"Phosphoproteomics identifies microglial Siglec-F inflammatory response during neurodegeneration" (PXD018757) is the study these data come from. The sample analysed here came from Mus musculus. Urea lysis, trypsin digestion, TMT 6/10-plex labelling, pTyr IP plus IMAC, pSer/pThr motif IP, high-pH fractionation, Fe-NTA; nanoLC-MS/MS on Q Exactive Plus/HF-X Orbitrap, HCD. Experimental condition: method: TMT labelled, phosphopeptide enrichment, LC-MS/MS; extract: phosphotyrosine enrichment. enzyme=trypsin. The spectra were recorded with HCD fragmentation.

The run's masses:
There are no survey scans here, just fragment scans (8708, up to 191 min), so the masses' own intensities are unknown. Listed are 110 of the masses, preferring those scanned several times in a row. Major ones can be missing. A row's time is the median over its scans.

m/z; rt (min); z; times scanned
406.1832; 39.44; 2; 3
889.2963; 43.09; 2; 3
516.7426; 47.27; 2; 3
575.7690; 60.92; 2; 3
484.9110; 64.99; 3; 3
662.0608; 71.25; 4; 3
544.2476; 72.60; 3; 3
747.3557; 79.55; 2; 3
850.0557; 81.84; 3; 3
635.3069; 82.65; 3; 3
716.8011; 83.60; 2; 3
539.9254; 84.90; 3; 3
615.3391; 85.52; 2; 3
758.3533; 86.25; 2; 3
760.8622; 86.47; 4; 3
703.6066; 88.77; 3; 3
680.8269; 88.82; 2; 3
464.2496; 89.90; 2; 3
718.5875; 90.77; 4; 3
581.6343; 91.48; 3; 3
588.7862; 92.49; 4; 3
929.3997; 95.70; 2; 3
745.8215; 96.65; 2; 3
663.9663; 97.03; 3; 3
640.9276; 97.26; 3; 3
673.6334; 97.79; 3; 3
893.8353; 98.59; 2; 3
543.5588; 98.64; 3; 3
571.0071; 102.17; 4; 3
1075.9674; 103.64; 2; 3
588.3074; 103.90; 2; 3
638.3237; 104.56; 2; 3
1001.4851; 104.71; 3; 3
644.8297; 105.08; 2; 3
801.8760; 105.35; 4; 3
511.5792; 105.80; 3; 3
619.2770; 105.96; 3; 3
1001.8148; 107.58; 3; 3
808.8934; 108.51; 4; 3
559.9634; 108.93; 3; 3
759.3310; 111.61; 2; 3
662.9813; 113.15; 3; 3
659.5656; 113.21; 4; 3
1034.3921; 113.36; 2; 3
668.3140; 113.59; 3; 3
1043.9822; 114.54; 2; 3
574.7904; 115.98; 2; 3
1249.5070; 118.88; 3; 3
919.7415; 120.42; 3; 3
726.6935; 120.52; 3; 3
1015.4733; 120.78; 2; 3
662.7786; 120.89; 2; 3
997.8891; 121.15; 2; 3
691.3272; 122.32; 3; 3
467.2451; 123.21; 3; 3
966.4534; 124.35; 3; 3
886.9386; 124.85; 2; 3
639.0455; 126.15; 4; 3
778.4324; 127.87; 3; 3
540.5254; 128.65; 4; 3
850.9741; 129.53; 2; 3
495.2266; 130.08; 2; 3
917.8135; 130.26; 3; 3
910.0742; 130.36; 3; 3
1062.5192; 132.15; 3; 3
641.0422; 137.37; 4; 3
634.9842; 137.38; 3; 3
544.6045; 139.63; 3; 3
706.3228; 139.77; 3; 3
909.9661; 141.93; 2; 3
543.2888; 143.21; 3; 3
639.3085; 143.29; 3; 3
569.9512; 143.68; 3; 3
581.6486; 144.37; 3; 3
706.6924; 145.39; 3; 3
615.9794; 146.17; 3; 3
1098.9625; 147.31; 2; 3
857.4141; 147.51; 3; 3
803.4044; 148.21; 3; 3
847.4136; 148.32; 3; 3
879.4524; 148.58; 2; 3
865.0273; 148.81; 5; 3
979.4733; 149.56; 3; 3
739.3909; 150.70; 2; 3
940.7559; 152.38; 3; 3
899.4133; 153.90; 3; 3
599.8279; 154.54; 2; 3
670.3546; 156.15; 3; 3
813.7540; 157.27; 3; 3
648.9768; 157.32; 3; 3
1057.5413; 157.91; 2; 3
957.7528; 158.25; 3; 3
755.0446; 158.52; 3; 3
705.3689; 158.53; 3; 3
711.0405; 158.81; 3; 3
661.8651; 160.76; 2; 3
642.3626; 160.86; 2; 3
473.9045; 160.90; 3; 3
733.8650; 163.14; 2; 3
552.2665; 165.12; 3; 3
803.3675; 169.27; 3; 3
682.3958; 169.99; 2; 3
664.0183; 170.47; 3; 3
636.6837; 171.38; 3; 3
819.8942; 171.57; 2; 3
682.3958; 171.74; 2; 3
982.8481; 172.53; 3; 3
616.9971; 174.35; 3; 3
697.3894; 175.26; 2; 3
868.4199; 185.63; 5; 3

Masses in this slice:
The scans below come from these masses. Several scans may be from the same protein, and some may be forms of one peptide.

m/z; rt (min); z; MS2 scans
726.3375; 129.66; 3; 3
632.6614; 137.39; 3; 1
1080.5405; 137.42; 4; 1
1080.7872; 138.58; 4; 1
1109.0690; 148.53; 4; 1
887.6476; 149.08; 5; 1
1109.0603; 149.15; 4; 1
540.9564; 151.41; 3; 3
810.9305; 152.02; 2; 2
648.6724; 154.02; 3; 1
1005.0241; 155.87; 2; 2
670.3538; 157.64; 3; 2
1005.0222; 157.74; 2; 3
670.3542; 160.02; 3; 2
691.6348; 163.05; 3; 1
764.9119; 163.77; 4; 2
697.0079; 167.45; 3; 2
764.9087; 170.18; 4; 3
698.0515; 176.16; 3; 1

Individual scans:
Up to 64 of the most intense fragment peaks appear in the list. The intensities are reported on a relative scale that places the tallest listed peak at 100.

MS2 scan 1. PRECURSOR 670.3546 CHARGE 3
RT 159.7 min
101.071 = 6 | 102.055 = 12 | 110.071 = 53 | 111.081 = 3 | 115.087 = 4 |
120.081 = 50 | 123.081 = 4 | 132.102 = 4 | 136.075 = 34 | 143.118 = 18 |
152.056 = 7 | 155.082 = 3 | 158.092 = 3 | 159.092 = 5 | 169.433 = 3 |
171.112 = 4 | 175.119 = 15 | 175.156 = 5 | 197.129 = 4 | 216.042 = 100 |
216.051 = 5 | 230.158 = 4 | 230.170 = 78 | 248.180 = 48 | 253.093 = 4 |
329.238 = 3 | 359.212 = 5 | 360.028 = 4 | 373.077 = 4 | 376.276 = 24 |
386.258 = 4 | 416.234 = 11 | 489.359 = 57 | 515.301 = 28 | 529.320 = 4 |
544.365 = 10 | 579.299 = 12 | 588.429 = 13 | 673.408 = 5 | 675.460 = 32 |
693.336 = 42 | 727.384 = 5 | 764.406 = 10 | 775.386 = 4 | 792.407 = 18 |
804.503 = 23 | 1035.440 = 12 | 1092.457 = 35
Fragment ions: y1+ (132.10) | y2+ (489.36) | y3+ (588.43) | y4+ (675.46) | y5+ (804.50) | b1+ (359.21) | b2+ (416.23) | b3+ (579.30) | b4+ (693.34) | b5+ (792.41) | b6+ (1035.44) | b7+ (1092.46) | b5-NH3+ (775.39) | int SVK[TMT6plex] (544.37) | int ESVK[TMT6plex] (673.41) | immonium E (102.06) | immonium Y (136.08) | immonium Y(ph) (216.04) | whole tag (230.17)
Candidates, best first:
1. [TMT6plex]-EGYNVY[Phospho]GIESVK[TMT6plex]I - 99%
Source protein: Glutamate receptor 2 (Gria2, P23819)

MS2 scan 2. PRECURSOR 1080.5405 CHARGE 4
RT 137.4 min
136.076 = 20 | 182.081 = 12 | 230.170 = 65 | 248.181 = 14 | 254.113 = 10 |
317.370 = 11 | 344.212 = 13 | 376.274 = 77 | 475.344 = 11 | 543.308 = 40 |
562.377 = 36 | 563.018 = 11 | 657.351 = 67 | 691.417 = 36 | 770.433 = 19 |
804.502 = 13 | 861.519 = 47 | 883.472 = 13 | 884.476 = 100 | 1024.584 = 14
Fragment ions: y1+ (376.27) | y2+ (475.34) | y3+ (562.38) | y4+ (691.42) | y5+ (804.50) | y6+ (861.52) | y7+ (1024.58) | b1+ (344.21) | b3+ (543.31) | b4+ (657.35) | b5+ (770.43) | b6+ (884.48) | immonium Y (136.08) | whole tag (230.17)
Candidates, best first:
1. [TMT6plex]-NAQNINPSSSQNSQNFATYK[TMT6plex]EGY[Phospho]NVYGIESVK[TMT6plex] - 20%
2. [TMT6plex]-NAQNINPSSSQNSQNFATY[Phospho]K[TMT6plex]EGYNVYGIESVK[TMT6plex] - 20%
3. [TMT6plex]-NAQNINPSS[Phospho]SQNSQNFATYK[TMT6plex]EGYNVYGIESVK[TMT6plex] - 10%
4. [TMT6plex]-NAQNINPSSSQNS[Phospho]QNFATYK[TMT6plex]EGYNVYGIESVK[TMT6plex] - 10%
Source protein: Glutamate receptor 2 (Gria2, P23819), if the peptide is right

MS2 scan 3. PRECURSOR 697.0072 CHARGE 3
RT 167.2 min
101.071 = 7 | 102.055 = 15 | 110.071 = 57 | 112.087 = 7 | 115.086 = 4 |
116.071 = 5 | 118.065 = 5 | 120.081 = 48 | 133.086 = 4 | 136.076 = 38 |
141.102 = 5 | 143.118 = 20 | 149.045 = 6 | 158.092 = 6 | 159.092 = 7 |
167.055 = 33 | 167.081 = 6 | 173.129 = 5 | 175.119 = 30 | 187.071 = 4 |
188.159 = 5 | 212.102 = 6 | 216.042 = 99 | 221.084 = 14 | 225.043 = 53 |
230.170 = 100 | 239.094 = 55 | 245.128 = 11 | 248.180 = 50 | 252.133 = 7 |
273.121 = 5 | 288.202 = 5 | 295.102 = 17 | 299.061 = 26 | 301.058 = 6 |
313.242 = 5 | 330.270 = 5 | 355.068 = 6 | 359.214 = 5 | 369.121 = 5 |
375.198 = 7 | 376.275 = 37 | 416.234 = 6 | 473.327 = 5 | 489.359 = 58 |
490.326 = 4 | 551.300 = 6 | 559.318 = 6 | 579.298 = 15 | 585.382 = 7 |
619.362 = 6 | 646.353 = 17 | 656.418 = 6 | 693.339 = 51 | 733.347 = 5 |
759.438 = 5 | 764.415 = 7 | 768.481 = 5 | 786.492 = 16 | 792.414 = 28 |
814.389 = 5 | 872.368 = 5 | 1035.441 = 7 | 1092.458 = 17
Compared with scan 1, this peptide measures about 79.96 Da heavier. Recurring here: that scan's b1+, b2+, b3+, b4+, b5+, b6+, b7+ and y2+.
Fragment ions: y2+ (489.36) | b1+ (359.21) | b2+ (416.23) | b3+ (579.30) | b4+ (693.34) | b5+ (792.41) | b6+ (1035.44) | b7+ (1092.46) | y5-H3PO4+ (786.49) | a3+ (551.30) | a5+ (764.42) | immonium E (102.06) | immonium Y (136.08) | immonium Y(ph) (216.04) | whole tag (230.17)
Candidates, best first:
1. [TMT6plex]-EGYNVY[Phospho]GIES[Phospho]VK[TMT6plex]I - 99%
Source protein: Glutamate receptor 2 (Gria2, P23819)

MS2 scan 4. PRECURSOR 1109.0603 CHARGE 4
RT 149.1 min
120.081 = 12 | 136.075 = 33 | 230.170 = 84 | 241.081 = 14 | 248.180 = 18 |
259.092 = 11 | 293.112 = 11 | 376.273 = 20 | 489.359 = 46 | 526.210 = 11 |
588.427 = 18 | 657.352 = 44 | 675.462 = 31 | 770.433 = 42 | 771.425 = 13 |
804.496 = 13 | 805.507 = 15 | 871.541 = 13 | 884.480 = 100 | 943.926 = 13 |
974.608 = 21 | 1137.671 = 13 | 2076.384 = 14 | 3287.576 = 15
Fragment ions: y2+ (489.36) | y3+ (588.43) | y4+ (675.46) | y5+ (804.50) | y7+ (974.61) | y8+ (1137.67) | b4+ (657.35) | b5+ (770.43) | b6+ (884.48) | immonium F (120.08) | immonium Y (136.08) | whole tag (230.17) | y5+ isotope (805.51)
Candidates, best first:
1. [TMT6plex]-NAQNINPSS[Phospho]SQNSQNFATYK[TMT6plex]EGYNVYGIESVK[TMT6plex]I via the M+1 peak - 15%
2. [TMT6plex]-NAQNINPSSSQNS[Phospho]QNFATYK[TMT6plex]EGYNVYGIESVK[TMT6plex]I via the M+1 peak - 15%
3. [TMT6plex]-NAQNINPSSS[Phospho]QNSQNFATYK[TMT6plex]EGYNVYGIESVK[TMT6plex]I via the M+1 peak - 15%
4. [TMT6plex]-NAQNINPS[Phospho]SSQNSQNFATYK[TMT6plex]EGYNVYGIESVK[TMT6plex]I via the M+1 peak - 15%
Source protein: Glutamate receptor 2 (Gria2, P23819), if the peptide is right

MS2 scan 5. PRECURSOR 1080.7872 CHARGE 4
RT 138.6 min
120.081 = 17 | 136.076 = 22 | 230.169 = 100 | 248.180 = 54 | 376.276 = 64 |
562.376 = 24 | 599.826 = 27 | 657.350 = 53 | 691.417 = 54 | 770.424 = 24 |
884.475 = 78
Fragment ions: y1+ (376.28) | y3+ (562.38) | y4+ (691.42) | b4+ (657.35) | b5+ (770.42) | b6+ (884.48) | immonium F (120.08) | immonium Y (136.08) | whole tag (230.17)
Candidates, best first:
1. [TMT6plex]-NAQNINPSSSQNSQNFATYK[TMT6plex]EGYNVY[Phospho]GIESVK[TMT6plex] via the M+1 peak - 30%
2. [TMT6plex]-NAQNINPSSSQNSQNFATYK[TMT6plex]EGY[Phospho]NVYGIESVK[TMT6plex] via the M+1 peak - 10%
3. [TMT6plex]-NAQNINPSSSQNSQNFATY[Phospho]K[TMT6plex]EGYNVYGIESVK[TMT6plex] via the M+1 peak - 10%
Source protein: Glutamate receptor 2 (Gria2, P23819), if the peptide is right

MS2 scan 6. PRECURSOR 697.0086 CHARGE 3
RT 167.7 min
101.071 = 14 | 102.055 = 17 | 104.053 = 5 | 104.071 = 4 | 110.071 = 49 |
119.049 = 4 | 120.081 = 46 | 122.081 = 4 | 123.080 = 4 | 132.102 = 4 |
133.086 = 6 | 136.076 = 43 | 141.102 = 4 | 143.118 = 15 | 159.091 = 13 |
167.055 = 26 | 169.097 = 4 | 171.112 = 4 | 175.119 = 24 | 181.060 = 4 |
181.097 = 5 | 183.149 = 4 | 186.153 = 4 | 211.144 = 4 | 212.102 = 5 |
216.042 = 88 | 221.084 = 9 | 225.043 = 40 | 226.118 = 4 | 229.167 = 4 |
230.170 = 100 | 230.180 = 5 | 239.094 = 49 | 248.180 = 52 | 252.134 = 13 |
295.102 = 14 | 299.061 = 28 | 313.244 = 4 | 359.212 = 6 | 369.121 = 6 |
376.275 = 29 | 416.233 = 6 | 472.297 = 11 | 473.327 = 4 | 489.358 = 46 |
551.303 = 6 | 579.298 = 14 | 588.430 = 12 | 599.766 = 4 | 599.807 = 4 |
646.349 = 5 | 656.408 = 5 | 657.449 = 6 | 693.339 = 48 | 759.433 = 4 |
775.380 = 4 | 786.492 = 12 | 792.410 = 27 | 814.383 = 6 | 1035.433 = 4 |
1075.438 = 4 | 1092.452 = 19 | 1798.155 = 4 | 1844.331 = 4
Same precursor as scan 3. The peaks in common include that scan's b1+, b2+, b3+, b4+, b5+, b6+, b7+ and y2+.
Fragment ions: y1+ (132.10) | y2+ (489.36) | y3+ (588.43) | b1+ (359.21) | b2+ (416.23) | b3+ (579.30) | b4+ (693.34) | b5+ (792.41) | b6+ (1035.43) | b7+ (1092.45) | y4-H3PO4+ (657.45) | y5-H3PO4+ (786.49) | b5-NH3+ (775.38) | b7-NH3+ (1075.44) | a3+ (551.30) | immonium E (102.06) | immonium Y (136.08) | immonium Y(ph) (216.04) | whole tag (230.17)
Candidates, best first:
1. [TMT6plex]-EGYNVY[Phospho]GIES[Phospho]VK[TMT6plex]I - 99%
Source protein: Glutamate receptor 2 (Gria2, P23819)

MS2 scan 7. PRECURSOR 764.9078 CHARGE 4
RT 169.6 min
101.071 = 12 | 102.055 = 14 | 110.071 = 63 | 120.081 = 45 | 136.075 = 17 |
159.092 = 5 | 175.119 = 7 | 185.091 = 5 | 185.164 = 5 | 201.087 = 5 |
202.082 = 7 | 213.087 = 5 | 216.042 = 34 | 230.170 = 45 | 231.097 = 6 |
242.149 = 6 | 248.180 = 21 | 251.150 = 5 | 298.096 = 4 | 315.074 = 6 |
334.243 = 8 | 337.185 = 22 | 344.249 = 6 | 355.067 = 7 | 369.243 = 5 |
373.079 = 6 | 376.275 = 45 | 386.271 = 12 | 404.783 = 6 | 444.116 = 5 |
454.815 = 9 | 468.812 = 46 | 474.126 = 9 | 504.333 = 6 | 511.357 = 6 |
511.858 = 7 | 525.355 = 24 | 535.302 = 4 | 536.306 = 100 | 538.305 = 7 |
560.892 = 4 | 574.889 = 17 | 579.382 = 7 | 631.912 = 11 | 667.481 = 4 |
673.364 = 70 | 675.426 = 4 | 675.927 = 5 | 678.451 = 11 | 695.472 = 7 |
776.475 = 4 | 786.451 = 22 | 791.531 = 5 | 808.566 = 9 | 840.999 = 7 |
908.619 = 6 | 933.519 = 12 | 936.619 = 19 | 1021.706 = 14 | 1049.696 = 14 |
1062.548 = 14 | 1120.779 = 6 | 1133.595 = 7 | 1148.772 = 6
Fragment ions: y1+ (376.28) | y2+ (536.31) | y3+ (673.36) | y3++ (337.19) | y4+ (786.45) | y5+ (933.52) | y6+ (1062.55) | y7+ (1133.60) | b1+ (386.27) | b4+ (695.47) | b5+ (808.57) | b5++ (404.78) | b6+ (936.62) | b6++ (468.81) | b7+ (1049.70) | b7++ (525.36) | b8+ (1148.77) | b8++ (574.89) | b9++ (631.91) | b10++ (675.43) | b12++ (776.48) | b13++ (841.00) | b3-NH3+ (579.38) | b4-NH3+ (678.45) | b5-NH3+ (791.53) | a4+ (667.48) | a6+ (908.62) | a7+ (1021.71) | a8+ (1120.78) | int AE (201.09) | int NS (202.08) | int TE-H2O (213.09) | int TE (231.10) | int LQ (242.15) | int LH (251.15) | int HC[Carbamidomethyl] (298.10) | int Y[Phospho]A (315.07) | int EY[Phospho]-H2O (355.07) | int EY[Phospho] (373.08) | int EY[Phospho]A (444.12) | int TEY[Phospho] (474.13) | immonium Q (101.07) | immonium E (102.06) | immonium H (110.07) | immonium F (120.08) | immonium Y (136.08) | immonium Y(ph) (216.04) | whole tag (230.17) | b10++ isotope (675.93)
Candidates, best first:
1. [TMT6plex]-RPLVLQLVNSTTEY[Phospho]AEFLHC[Carbamidomethyl]K[TMT6plex] - 98%
Source protein: Dynamin-1 (Dnm1, P39053)

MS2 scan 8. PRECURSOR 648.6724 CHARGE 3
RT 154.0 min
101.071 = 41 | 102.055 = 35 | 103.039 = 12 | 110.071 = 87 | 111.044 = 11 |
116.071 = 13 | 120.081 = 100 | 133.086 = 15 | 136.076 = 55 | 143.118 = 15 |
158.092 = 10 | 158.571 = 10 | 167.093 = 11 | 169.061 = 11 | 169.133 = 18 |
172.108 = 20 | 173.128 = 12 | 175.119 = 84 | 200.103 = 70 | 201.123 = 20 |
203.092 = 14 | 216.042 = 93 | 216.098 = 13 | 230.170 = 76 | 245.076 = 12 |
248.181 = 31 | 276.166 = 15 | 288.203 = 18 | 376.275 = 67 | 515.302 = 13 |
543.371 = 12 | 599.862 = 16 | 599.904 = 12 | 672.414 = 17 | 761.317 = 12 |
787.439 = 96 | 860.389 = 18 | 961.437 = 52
Fragment ions: y1+ (175.12) | y2+ (276.17) | y5+ (761.32) | y6+ (860.39) | y7+ (961.44) | b3+ (543.37) | b4+ (672.41) | b5+ (787.44) | y1-NH3+ (158.09) | immonium E (102.06) | immonium Y (136.08) | immonium Y(ph) (216.04) | whole tag (230.17)
Candidates, best first:
1. [TMT6plex]-LTVEDPVTVEY[Phospho]ITR - 99%
Source protein: Proteasome subunit alpha type-8 (Psma8, Q9CWH6) (or a close relative)

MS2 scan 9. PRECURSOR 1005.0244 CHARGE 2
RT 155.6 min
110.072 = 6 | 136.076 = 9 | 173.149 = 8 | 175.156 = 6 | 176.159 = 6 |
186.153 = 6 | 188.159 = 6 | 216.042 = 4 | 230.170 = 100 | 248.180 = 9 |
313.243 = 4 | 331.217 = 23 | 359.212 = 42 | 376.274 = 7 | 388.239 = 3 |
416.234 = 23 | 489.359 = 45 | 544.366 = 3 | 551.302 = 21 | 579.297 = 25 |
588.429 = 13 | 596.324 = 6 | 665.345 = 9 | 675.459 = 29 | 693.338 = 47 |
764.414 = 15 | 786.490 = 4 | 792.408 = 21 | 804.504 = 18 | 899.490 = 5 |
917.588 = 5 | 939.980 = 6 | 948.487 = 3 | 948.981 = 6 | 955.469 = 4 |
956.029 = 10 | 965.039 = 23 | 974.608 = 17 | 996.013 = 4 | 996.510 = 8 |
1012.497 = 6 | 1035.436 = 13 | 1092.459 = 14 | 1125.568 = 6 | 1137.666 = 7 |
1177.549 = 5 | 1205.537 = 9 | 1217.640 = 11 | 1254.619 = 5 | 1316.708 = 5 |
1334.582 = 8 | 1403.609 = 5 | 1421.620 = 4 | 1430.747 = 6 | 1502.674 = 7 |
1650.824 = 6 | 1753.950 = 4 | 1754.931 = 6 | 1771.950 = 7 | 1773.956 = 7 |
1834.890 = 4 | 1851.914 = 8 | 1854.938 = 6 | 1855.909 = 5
Same neutral mass as scan 1, at another charge, but 4 min earlier. Shared peaks include scan 1's b4+, b5+, b6+, b7+, y2+, y3+, y4+ and y5+.
Fragment ions: y2+ (489.36) | y3+ (588.43) | y4+ (675.46) | y5+ (804.50) | y6+ (917.59) | y7+ (974.61) | y8+ (1217.64) | y9+ (1316.71) | y10+ (1430.75) | y12+ (1650.82) | b1+ (359.21) | b2+ (416.23) | b3+ (579.30) | b4+ (693.34) | b5+ (792.41) | b6+ (1035.44) | b7+ (1092.46) | b8+ (1205.54) | b9+ (1334.58) | b10+ (1421.62) | y5-H2O+ (786.49) | b10-H2O+ (1403.61) | b11-H2O+ (1502.67) | a1+ (331.22) | a2+ (388.24) | a3+ (551.30) | a4+ (665.35) | a5+ (764.41) | a8+ (1177.55) | p-H3PO4++ (956.03) | p-H2O++ (996.01) | p-NH3++ (996.51) | int SVK[TMT6plex] (544.37) | immonium Y (136.08) | immonium Y(ph) (216.04) | whole tag (230.17)
Candidates, best first:
1. [TMT6plex]-EGYNVY[Phospho]GIESVK[TMT6plex]I - 99%
Source protein: Glutamate receptor 2 (Gria2, P23819)

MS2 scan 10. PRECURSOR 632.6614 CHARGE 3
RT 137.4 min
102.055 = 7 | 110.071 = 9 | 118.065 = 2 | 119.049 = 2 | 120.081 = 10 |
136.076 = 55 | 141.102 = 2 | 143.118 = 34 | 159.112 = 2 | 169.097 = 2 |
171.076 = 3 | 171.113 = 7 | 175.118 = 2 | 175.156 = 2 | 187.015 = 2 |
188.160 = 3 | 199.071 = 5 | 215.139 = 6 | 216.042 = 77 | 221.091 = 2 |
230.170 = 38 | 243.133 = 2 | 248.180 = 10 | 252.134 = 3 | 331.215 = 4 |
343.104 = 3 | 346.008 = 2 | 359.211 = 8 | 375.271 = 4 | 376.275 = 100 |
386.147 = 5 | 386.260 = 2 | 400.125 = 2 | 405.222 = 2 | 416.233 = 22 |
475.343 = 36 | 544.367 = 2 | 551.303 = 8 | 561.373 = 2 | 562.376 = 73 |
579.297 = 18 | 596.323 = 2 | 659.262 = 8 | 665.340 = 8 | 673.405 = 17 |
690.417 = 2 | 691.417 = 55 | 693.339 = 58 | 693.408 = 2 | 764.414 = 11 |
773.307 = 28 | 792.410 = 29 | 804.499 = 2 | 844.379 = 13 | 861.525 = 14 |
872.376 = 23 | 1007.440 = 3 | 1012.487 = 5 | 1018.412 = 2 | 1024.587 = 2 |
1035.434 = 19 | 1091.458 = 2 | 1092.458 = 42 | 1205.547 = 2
Against scan 9, this peptide measures about 113.07 Da lighter. The peaks in common include that scan's b1+, b2+, b6+, b7+ and b8+. Moved by the same mass: scan 9's y4+ to 562.38 (y3+ here), y5+ to 691.42 (y4+ here), y6+ to 804.50 (y5+ here), y7+ to 861.53 (y6+ here).
Fragment ions: y1+ (376.28) | y2+ (475.34) | y3+ (562.38) | y4+ (691.42) | y5+ (804.50) | y6+ (861.53) | y7+ (1024.59) | b1+ (359.21) | b2+ (416.23) | b3+ (659.26) | b4+ (773.31) | b5+ (872.38) | b6+ (1035.43) | b7+ (1092.46) | b8+ (1205.55) | y3-H2O+ (544.37) | y4-H2O+ (673.41) | b6-NH3+ (1018.41) | a1+ (331.22) | a5+ (844.38) | a6+ (1007.44) | int GI-CO (143.12) | int GI (171.11) | int IE-CO (215.14) | int YG (221.09) | int IE (243.13) | immonium E (102.06) | immonium Y (136.08) | immonium Y(ph) (216.04) | whole tag (230.17)
Candidates, best first:
1. [TMT6plex]-EGY[Phospho]NVYGIESVK[TMT6plex] - 75%
2. [TMT6plex]-EGYNVY[Phospho]GIESVK[TMT6plex] - 25%
Source protein: Glutamate receptor 2 (Gria2, P23819)

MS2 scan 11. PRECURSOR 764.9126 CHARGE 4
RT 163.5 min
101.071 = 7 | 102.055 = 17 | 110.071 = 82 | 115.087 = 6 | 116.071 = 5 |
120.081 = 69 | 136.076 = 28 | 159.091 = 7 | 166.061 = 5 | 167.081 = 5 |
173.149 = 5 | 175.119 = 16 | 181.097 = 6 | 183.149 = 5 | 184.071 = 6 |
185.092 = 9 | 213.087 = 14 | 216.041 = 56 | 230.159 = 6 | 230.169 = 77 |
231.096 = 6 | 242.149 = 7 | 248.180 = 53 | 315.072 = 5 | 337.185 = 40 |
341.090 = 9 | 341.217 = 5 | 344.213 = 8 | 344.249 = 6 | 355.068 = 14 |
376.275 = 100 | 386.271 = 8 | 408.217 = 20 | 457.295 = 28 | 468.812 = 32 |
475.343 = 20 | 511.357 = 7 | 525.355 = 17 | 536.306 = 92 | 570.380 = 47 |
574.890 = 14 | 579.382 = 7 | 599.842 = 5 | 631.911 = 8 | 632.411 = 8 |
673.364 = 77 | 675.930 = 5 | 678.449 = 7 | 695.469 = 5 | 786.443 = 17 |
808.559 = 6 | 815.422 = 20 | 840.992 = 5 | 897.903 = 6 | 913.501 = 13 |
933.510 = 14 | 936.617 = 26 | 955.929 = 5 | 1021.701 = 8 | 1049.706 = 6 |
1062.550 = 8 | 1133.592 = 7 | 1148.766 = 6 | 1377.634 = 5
Same precursor as scan 7, but 6 min earlier. Shared peaks include that scan's y1+, y2+, y3+, y3++, y4+, y5+, y6+ and y7+.
Fragment ions: y1+ (376.28) | y2+ (536.31) | y3+ (673.36) | y3++ (337.19) | y4+ (786.44) | y5+ (933.51) | y6+ (1062.55) | y7+ (1133.59) | y12++ (897.90) | b1+ (386.27) | b4+ (695.47) | b5+ (808.56) | b6+ (936.62) | b6++ (468.81) | b7+ (1049.71) | b7++ (525.36) | b8+ (1148.77) | b8++ (574.89) | b9++ (631.91) | b13++ (840.99) | b3-NH3+ (579.38) | b4-NH3+ (678.45) | a7+ (1021.70) | int TE-H2O (213.09) | int TE (231.10) | int LQ (242.15) | int Y[Phospho]A (315.07) | int VLQ (341.22) | immonium Q (101.07) | immonium E (102.06) | immonium H (110.07) | immonium F (120.08) | immonium Y (136.08) | immonium Y(ph) (216.04) | whole tag (230.17) | b9++ isotope (632.41)
Candidates, best first:
1. [TMT6plex]-RPLVLQLVNSTTEY[Phospho]AEFLHC[Carbamidomethyl]K[TMT6plex] - 90%
Source protein: Dynamin-1 (Dnm1, P39053)

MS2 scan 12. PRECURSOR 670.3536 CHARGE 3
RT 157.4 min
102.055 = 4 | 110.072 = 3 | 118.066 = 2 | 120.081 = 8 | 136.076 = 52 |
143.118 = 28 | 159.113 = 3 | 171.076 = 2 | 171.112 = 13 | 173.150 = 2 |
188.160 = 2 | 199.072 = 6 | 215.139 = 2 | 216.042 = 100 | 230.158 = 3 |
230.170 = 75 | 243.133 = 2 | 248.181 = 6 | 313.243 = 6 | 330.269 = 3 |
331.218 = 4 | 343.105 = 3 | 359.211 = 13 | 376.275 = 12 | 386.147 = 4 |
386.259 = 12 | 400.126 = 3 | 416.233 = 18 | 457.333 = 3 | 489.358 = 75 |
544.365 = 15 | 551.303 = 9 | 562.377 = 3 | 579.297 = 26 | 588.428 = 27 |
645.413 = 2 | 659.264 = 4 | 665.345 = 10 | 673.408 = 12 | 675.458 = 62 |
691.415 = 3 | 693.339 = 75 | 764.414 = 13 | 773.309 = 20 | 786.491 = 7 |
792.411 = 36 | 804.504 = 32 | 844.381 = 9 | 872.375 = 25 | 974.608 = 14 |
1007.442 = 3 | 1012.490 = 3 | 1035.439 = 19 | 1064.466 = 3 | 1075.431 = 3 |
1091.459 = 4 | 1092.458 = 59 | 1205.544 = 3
Same precursor as scan 1, but 2 min earlier. Recurring here: scan 1's b4+, b5+, b6+, b7+, y2+, y3+, y4+ and y5+.
Fragment ions: y2+ (489.36) | y3+ (588.43) | y4+ (675.46) | y5+ (804.50) | y7+ (974.61) | b1+ (359.21) | b2+ (416.23) | b3+ (579.30) | b4+ (693.34) | b5+ (792.41) | b6+ (1035.44) | b7+ (1092.46) | b8+ (1205.54) | y5-H2O+ (786.49) | b7-NH3+ (1075.43) | a1+ (331.22) | a3+ (551.30) | a4+ (665.35) | a5+ (764.41) | a6+ (1007.44) | a7+ (1064.47) | int GI-CO (143.12) | int GI (171.11) | int IE-CO (215.14) | int IE (243.13) | int VY[Phospho] (343.11) | int VY[Phospho]G (400.13) | int VK[TMT6plex] (457.33) | int SVK[TMT6plex] (544.37) | int ESVK[TMT6plex] (673.41) | immonium E (102.06) | immonium Y (136.08) | immonium Y(ph) (216.04) | whole tag (230.17)
Candidates, best first:
1. [TMT6plex]-EGYNVY[Phospho]GIESVK[TMT6plex]I - 98%
Source protein: Glutamate receptor 2 (Gria2, P23819)

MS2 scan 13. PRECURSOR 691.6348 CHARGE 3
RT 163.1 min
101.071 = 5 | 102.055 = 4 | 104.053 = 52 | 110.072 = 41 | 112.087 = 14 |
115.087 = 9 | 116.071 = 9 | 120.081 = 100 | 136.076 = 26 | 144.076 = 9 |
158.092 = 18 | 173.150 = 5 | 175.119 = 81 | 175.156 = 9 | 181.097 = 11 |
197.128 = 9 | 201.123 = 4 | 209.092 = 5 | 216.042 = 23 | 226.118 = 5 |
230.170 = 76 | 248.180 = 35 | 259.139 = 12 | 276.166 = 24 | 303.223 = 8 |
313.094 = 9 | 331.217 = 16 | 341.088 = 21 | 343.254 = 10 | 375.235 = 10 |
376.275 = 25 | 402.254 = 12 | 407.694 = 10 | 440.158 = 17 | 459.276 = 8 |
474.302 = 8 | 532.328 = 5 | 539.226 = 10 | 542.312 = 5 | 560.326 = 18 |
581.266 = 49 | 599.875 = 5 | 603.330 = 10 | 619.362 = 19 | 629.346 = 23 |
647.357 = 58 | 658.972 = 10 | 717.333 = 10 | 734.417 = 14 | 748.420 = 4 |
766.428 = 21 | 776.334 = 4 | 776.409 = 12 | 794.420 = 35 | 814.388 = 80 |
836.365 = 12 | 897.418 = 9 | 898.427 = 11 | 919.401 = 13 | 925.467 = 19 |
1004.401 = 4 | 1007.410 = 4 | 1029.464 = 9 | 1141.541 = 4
Fragment ions: -
Candidates, best first: unknown

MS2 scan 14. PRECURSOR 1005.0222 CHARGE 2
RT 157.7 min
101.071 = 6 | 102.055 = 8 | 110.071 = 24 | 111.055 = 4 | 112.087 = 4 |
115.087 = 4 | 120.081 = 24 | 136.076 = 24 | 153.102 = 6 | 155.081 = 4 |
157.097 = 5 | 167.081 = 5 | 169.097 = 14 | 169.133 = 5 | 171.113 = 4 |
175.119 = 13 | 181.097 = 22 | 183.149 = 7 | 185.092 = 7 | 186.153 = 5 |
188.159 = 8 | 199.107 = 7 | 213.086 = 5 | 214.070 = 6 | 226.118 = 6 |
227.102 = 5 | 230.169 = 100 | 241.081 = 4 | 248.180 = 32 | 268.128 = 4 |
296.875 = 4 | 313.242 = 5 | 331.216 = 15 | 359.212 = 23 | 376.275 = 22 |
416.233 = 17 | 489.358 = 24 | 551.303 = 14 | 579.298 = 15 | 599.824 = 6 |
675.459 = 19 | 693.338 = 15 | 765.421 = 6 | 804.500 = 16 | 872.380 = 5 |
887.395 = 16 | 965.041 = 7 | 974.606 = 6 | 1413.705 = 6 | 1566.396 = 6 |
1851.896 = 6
The same precursor as scan 9, but 2 min later. Recurring here: that scan's b1+, b2+, b3+, b4+, y2+, y4+, y5+ and y7+.
Fragment ions: y2+ (489.36) | y4+ (675.46) | y5+ (804.50) | y7+ (974.61) | b1+ (359.21) | b2+ (416.23) | b3+ (579.30) | b4+ (693.34) | a1+ (331.22) | a3+ (551.30) | immonium E (102.06) | immonium Y (136.08) | whole tag (230.17)
Candidates, best first:
1. [TMT6plex]-EGYNVY[Phospho]GIESVK[TMT6plex]I - 99%
Source protein: Glutamate receptor 2 (Gria2, P23819)

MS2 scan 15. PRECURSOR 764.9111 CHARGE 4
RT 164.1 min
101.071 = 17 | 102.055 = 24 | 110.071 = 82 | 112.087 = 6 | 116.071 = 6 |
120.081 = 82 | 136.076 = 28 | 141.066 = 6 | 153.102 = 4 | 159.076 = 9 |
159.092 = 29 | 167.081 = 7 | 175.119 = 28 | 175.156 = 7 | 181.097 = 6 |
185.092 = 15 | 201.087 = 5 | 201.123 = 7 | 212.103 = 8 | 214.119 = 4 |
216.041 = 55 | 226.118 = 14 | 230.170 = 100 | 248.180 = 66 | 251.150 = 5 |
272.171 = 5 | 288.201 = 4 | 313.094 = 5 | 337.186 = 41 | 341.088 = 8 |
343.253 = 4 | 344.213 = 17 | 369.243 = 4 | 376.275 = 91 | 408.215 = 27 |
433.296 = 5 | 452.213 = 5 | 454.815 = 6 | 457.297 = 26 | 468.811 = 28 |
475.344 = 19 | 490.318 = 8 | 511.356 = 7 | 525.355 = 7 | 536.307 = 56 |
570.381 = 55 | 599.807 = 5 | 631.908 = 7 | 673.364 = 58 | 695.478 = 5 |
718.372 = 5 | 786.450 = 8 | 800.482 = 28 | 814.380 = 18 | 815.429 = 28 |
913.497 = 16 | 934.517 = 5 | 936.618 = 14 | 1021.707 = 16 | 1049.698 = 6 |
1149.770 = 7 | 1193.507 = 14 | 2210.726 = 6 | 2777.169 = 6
Same precursor as scan 11. Shared peaks include scan 11's b7+, b7++, b9++, y1+, y2+, y3+, y3++ and y4+.
Fragment ions: y1+ (376.28) | y2+ (536.31) | y3+ (673.36) | y3++ (337.19) | y4+ (786.45) | b4+ (695.48) | b6+ (936.62) | b6++ (468.81) | b7+ (1049.70) | b7++ (525.36) | b9++ (631.91) | a7+ (1021.71) | immonium Q (101.07) | immonium E (102.06) | immonium H (110.07) | immonium R-NH3 (112.09) | immonium F (120.08) | immonium Y (136.08) | immonium Y(ph) (216.04) | whole tag (230.17)
Candidates, best first:
1. [TMT6plex]-RPLVLQLVNSTTEY[Phospho]AEFLHC[Carbamidomethyl]K[TMT6plex] - 70%
2. [TMT6plex]-RPLVLQLVNS[Phospho]TTEYAEFLHC[Carbamidomethyl]K[TMT6plex] - 10%
3. [TMT6plex]-RPLVLQLVNST[Phospho]TEYAEFLHC[Carbamidomethyl]K[TMT6plex] - 5%
4. [TMT6plex]-RPLVLQLVNSTT[Phospho]EYAEFLHC[Carbamidomethyl]K[TMT6plex] - 5%
Source protein: Dynamin-1 (Dnm1, P39053)

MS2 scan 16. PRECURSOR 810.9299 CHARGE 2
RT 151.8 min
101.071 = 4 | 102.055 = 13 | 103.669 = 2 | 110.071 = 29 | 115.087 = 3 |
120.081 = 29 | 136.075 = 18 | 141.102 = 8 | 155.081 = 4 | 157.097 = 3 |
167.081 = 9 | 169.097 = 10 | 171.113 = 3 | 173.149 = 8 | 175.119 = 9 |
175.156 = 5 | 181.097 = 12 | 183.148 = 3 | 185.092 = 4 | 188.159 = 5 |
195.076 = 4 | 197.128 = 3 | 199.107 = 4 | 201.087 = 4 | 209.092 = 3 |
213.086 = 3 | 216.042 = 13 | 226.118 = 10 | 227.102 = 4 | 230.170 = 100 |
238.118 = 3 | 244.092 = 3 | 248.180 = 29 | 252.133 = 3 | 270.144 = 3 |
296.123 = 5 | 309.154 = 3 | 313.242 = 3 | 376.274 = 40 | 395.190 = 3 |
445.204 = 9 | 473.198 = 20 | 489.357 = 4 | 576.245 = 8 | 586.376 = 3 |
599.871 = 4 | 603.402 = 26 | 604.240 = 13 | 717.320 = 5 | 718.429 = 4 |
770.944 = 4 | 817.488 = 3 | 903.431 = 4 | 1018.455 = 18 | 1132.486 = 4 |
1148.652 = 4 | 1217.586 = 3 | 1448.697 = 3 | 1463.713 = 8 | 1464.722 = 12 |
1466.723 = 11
Fragment ions: y1+ (376.27) | y2+ (489.36) | y3+ (603.40) | y4+ (718.43) | y5+ (817.49) | y8+ (1148.65) | b1+ (473.20) | b2+ (604.24) | b3+ (717.32) | b5+ (903.43) | b6+ (1018.46) | b7+ (1132.49) | y3-NH3+ (586.38) | a1+ (445.20) | a2+ (576.25) | immonium Y (136.08) | immonium Y(ph) (216.04) | whole tag (230.17)
Candidates, best first:
1. [TMT6plex]-Y[Phospho]MLSVDNLK[TMT6plex] - 99%
Source protein: Dynamin-1 (Dnm1, P39053)

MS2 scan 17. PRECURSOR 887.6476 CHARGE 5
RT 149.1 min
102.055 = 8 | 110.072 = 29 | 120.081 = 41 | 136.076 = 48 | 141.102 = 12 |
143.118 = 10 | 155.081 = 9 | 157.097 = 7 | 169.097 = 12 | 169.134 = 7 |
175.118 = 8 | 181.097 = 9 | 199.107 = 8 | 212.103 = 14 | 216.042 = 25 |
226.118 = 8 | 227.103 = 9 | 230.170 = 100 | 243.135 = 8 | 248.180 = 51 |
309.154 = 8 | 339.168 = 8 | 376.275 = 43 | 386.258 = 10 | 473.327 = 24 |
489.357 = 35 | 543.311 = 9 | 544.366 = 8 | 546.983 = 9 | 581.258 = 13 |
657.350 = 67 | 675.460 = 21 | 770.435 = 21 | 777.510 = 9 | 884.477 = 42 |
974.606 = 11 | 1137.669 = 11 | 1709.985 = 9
Fragment ions: y2+ (489.36) | y4+ (675.46) | y7+ (974.61) | y8+ (1137.67) | b3+ (543.31) | b4+ (657.35) | b5+ (770.44) | b6+ (884.48) | int SVK[TMT6plex] (544.37) | immonium E (102.06) | immonium F (120.08) | immonium Y (136.08) | immonium Y(ph) (216.04) | whole tag (230.17)
Candidates, best first:
1. [TMT6plex]-NAQNINPSSSQNSQNFATYK[TMT6plex]EGY[Phospho]NVYGIESVK[TMT6plex]I via the M+2 peak - 20%
2. [TMT6plex]-NAQNINPSSSQNSQNFATY[Phospho]K[TMT6plex]EGYNVYGIESVK[TMT6plex]I via the M+2 peak - 20%
3. [TMT6plex]-NAQNINPSS[Phospho]SQNSQNFATYK[TMT6plex]EGYNVYGIESVK[TMT6plex]I via the M+2 peak - 5%
4. [TMT6plex]-NAQNINPSSSQNS[Phospho]QNFATYK[TMT6plex]EGYNVYGIESVK[TMT6plex]I via the M+2 peak - 5%
Source protein: Glutamate receptor 2 (Gria2, P23819), if the peptide is right

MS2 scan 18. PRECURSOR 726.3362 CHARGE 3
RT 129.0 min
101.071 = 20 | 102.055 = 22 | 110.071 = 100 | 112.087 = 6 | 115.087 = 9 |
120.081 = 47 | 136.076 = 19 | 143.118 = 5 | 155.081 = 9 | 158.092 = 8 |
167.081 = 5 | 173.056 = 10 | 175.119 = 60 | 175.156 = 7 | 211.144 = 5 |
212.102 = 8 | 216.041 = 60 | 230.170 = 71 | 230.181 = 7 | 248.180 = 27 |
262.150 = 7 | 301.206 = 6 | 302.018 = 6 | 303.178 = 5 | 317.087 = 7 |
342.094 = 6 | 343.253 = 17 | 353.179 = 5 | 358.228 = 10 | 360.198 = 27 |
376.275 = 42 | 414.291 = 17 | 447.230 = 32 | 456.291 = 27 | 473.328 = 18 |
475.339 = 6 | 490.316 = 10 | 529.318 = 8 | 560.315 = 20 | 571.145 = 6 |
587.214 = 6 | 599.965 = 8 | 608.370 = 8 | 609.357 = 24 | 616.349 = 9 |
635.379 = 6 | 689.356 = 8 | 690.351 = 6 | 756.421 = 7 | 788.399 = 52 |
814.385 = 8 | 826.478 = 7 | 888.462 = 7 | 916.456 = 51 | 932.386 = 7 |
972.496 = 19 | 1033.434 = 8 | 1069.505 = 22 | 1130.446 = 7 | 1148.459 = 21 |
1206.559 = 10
Fragment ions: y1+ (175.12) | y3+ (303.18) | y4+ (360.20) | y5+ (447.23) | y6+ (560.32) | y7+ (689.36) | y8+ (932.39) | y9+ (1033.43) | y10+ (1148.46) | b1+ (343.25) | b3+ (529.32) | b4+ (616.35) | b6+ (788.40) | b7+ (916.46) | y1-NH3+ (158.09) | y10-H2O+ (1130.45) | a7+ (888.46) | int TY[Phospho]EL (587.21) | immonium Q (101.07) | immonium E (102.06) | immonium R-NH3 (112.09) | immonium Y (136.08) | immonium Y(ph) (216.04) | whole tag (230.17)
Candidates, best first:
1. [TMT6plex]-IEGSGDQIDTY[Phospho]ELSGGAR - 99%
Source protein: Dynamin-1 (Dnm1, P39053)

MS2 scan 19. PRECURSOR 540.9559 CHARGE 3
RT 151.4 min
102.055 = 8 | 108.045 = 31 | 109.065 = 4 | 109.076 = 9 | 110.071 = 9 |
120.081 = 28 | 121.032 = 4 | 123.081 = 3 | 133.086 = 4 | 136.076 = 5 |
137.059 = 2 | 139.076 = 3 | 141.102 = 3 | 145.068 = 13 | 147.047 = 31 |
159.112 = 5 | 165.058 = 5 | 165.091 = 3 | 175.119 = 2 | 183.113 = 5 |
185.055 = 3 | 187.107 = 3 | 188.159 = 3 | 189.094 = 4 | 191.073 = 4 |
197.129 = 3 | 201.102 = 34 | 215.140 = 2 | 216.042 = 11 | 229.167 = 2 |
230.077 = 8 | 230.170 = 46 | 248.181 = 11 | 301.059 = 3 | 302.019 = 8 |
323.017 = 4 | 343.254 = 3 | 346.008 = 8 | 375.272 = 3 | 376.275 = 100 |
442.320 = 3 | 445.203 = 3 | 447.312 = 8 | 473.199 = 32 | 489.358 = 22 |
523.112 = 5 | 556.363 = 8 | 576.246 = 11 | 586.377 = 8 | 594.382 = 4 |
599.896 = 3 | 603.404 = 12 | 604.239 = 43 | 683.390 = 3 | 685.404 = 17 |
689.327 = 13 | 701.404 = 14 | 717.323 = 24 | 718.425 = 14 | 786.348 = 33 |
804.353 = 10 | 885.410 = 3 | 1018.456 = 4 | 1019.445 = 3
The same neutral mass as scan 16, at another charge and at about the same time. The peaks in common include scan 16's b1+, b2+, b3+, b6+, y1+, y2+, y3+ and y4+.
Fragment ions: y1+ (376.28) | y2+ (489.36) | y3+ (603.40) | y4+ (718.43) | b1+ (473.20) | b2+ (604.24) | b3+ (717.32) | b4+ (804.35) | b6+ (1018.46) | y3-NH3+ (586.38) | y4-NH3+ (701.40) | b4-H2O+ (786.35) | b5-H2O+ (885.41) | a1+ (445.20) | a2+ (576.25) | a3+ (689.33) | int SV-CO (159.11) | int SV (187.11) | int DN (230.08) | immonium Y (136.08) | immonium Y(ph) (216.04) | whole tag (230.17)
Candidates, best first:
1. [TMT6plex]-Y[Phospho]MLSVDNLK[TMT6plex] - 99%
Source protein: Dynamin-1 (Dnm1, P39053)

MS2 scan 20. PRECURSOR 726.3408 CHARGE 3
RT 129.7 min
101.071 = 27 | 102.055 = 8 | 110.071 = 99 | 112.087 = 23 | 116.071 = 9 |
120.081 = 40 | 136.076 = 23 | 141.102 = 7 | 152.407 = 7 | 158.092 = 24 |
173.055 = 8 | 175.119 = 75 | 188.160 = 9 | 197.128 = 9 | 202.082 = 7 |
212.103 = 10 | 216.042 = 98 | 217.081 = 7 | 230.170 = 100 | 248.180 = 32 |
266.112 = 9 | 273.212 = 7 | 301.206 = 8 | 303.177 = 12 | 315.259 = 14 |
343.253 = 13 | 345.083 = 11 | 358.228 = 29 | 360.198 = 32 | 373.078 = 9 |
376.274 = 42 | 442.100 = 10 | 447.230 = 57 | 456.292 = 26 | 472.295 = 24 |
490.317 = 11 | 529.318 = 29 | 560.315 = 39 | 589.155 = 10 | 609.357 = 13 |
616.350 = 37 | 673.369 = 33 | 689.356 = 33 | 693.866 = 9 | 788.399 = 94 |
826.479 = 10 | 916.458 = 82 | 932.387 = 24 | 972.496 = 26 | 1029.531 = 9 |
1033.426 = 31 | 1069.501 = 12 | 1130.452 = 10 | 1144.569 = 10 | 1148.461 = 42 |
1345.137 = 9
The same precursor as scan 18. Shared peaks include scan 18's y3+, y4+, y5+, y6+, y7+, y8+, y9+ and y10+.
Fragment ions: y1+ (175.12) | y3+ (303.18) | y4+ (360.20) | y5+ (447.23) | y6+ (560.32) | y7+ (689.36) | y8+ (932.39) | y9+ (1033.43) | y10+ (1148.46) | b1+ (343.25) | b2+ (472.30) | b3+ (529.32) | b4+ (616.35) | b5+ (673.37) | b6+ (788.40) | b7+ (916.46) | b8+ (1029.53) | b9+ (1144.57) | y1-NH3+ (158.09) | y10-H2O+ (1130.45) | a1+ (315.26) | int GD (173.06) | int GSG (202.08) | int DT (217.08) | int TY[Phospho] (345.08) | int Y[Phospho]E (373.08) | int DTY[Phospho]E (589.16) | immonium Q (101.07) | immonium E (102.06) | immonium R-NH3 (112.09) | immonium Y (136.08) | immonium Y(ph) (216.04) | whole tag (230.17)
Candidates, best first:
1. [TMT6plex]-IEGSGDQIDTY[Phospho]ELSGGAR - 99%
Source protein: Dynamin-1 (Dnm1, P39053)

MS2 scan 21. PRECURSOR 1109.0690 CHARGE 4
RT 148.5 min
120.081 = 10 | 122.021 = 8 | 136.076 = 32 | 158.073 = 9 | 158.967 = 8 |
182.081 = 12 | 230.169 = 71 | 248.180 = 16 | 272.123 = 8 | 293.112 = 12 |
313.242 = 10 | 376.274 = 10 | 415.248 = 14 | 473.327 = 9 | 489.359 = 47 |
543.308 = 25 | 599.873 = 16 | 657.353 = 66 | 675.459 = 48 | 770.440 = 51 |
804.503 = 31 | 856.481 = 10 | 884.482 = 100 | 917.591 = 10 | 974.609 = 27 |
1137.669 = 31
Fragment ions: y2+ (489.36) | y4+ (675.46) | y5+ (804.50) | y6+ (917.59) | y7+ (974.61) | y8+ (1137.67) | b2+ (415.25) | b3+ (543.31) | b4+ (657.35) | b5+ (770.44) | b6+ (884.48) | a6+ (856.48) | immonium F (120.08) | immonium Y (136.08) | whole tag (230.17)
Candidates, best first:
1. [TMT6plex]-NAQNINPSS[Phospho]SQNSQNFATYK[TMT6plex]EGYNVYGIESVK[TMT6plex]I via the M+1 peak - 15%
2. [TMT6plex]-NAQNINPSSSQNS[Phospho]QNFATYK[TMT6plex]EGYNVYGIESVK[TMT6plex]I via the M+1 peak - 15%
3. [TMT6plex]-NAQNINPSSS[Phospho]QNSQNFATYK[TMT6plex]EGYNVYGIESVK[TMT6plex]I via the M+1 peak - 15%
4. [TMT6plex]-NAQNINPS[Phospho]SSQNSQNFATYK[TMT6plex]EGYNVYGIESVK[TMT6plex]I via the M+1 peak - 15%
Source protein: Glutamate receptor 2 (Gria2, P23819), if the peptide is right

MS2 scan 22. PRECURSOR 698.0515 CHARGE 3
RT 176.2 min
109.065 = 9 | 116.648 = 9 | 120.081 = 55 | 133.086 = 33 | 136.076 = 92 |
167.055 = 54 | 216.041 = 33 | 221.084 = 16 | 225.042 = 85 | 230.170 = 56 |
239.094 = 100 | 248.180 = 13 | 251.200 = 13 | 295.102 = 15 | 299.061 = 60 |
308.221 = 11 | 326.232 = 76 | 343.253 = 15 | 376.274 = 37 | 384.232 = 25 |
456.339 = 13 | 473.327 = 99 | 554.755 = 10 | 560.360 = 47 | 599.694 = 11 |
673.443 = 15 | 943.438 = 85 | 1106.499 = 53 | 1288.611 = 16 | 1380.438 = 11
Fragment ions: y1+ (376.27) | y2+ (473.33) | y3+ (560.36) | y4+ (673.44) | b1+ (343.25) | b2+ (456.34) | b5+ (943.44) | b6+ (1106.50) | b8-H2O+ (1288.61) | immonium Y (136.08) | immonium Y(ph) (216.04) | whole tag (230.17)
Candidates, best first:
1. [TMT6plex]-IIY[Phospho]EDYISILSPK[TMT6plex] - 99%
Source protein: Regulator of G-protein signaling 20 (Rgs20, Q9QZB1)

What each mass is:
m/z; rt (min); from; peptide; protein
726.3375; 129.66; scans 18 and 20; [TMT6plex]-IEGSGDQIDTY[Phospho]ELSGGAR; Dnm1
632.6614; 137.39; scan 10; [TMT6plex]-EGY[Phospho]NVYGIESVK[TMT6plex] (site uncertain); Gria2
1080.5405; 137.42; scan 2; [TMT6plex]-NAQNINPSSSQNSQNFATYK[TMT6plex]EGY[Phospho]NVYGIESVK[TMT6plex] (only a guess); Gria2, if the peptide is right
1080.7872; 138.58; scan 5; [TMT6plex]-NAQNINPSSSQNSQNFATYK[TMT6plex]EGYNVY[Phospho]GIESVK[TMT6plex] via the M+1 peak (only a guess); Gria2, if the peptide is right
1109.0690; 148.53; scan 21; [TMT6plex]-NAQNINPSS[Phospho]SQNSQNFATYK[TMT6plex]EGYNVYGIESVK[TMT6plex]I via the M+1 peak (only a guess); Gria2, if the peptide is right
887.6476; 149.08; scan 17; [TMT6plex]-NAQNINPSSSQNSQNFATYK[TMT6plex]EGY[Phospho]NVYGIESVK[TMT6plex]I via the M+2 peak (only a guess); Gria2, if the peptide is right
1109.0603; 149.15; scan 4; [TMT6plex]-NAQNINPSS[Phospho]SQNSQNFATYK[TMT6plex]EGYNVYGIESVK[TMT6plex]I via the M+1 peak (only a guess); Gria2, if the peptide is right
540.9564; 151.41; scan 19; [TMT6plex]-Y[Phospho]MLSVDNLK[TMT6plex]; Dnm1
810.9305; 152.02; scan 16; [TMT6plex]-Y[Phospho]MLSVDNLK[TMT6plex]; Dnm1
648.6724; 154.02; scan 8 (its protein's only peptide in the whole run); [TMT6plex]-LTVEDPVTVEY[Phospho]ITR; Psma8 (or a close relative) (rests on one peptide)
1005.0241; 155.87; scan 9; [TMT6plex]-EGYNVY[Phospho]GIESVK[TMT6plex]I; Gria2
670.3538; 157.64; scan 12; [TMT6plex]-EGYNVY[Phospho]GIESVK[TMT6plex]I; Gria2
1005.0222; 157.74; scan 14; [TMT6plex]-EGYNVY[Phospho]GIESVK[TMT6plex]I; Gria2
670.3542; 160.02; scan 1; [TMT6plex]-EGYNVY[Phospho]GIESVK[TMT6plex]I; Gria2
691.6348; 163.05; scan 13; unknown; -
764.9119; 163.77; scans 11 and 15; [TMT6plex]-RPLVLQLVNSTTEY[Phospho]AEFLHC[Carbamidomethyl]K[TMT6plex]; Dnm1
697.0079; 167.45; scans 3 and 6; [TMT6plex]-EGYNVY[Phospho]GIES[Phospho]VK[TMT6plex]I; Gria2
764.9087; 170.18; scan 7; [TMT6plex]-RPLVLQLVNSTTEY[Phospho]AEFLHC[Carbamidomethyl]K[TMT6plex]; Dnm1
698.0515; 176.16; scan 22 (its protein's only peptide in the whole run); [TMT6plex]-IIY[Phospho]EDYISILSPK[TMT6plex]; Rgs20 (rests on one peptide)

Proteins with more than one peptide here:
- Scans 1, 3, 6, 9, 10, 12 and 14: 2 peptides of Glutamate receptor 2 (Gria2, P23819). These scans cover residues 871-883 of its 883 residues. Scans 2, 4, 5, 17 and 21 may belong here too.
- Scans 7, 11, 15, 16, 18, 19 and 20: 3 peptides of Dynamin-1 (Dnm1, P39053). These scans cover residues 67-87, 344-361 and 563-571 of its 867 residues.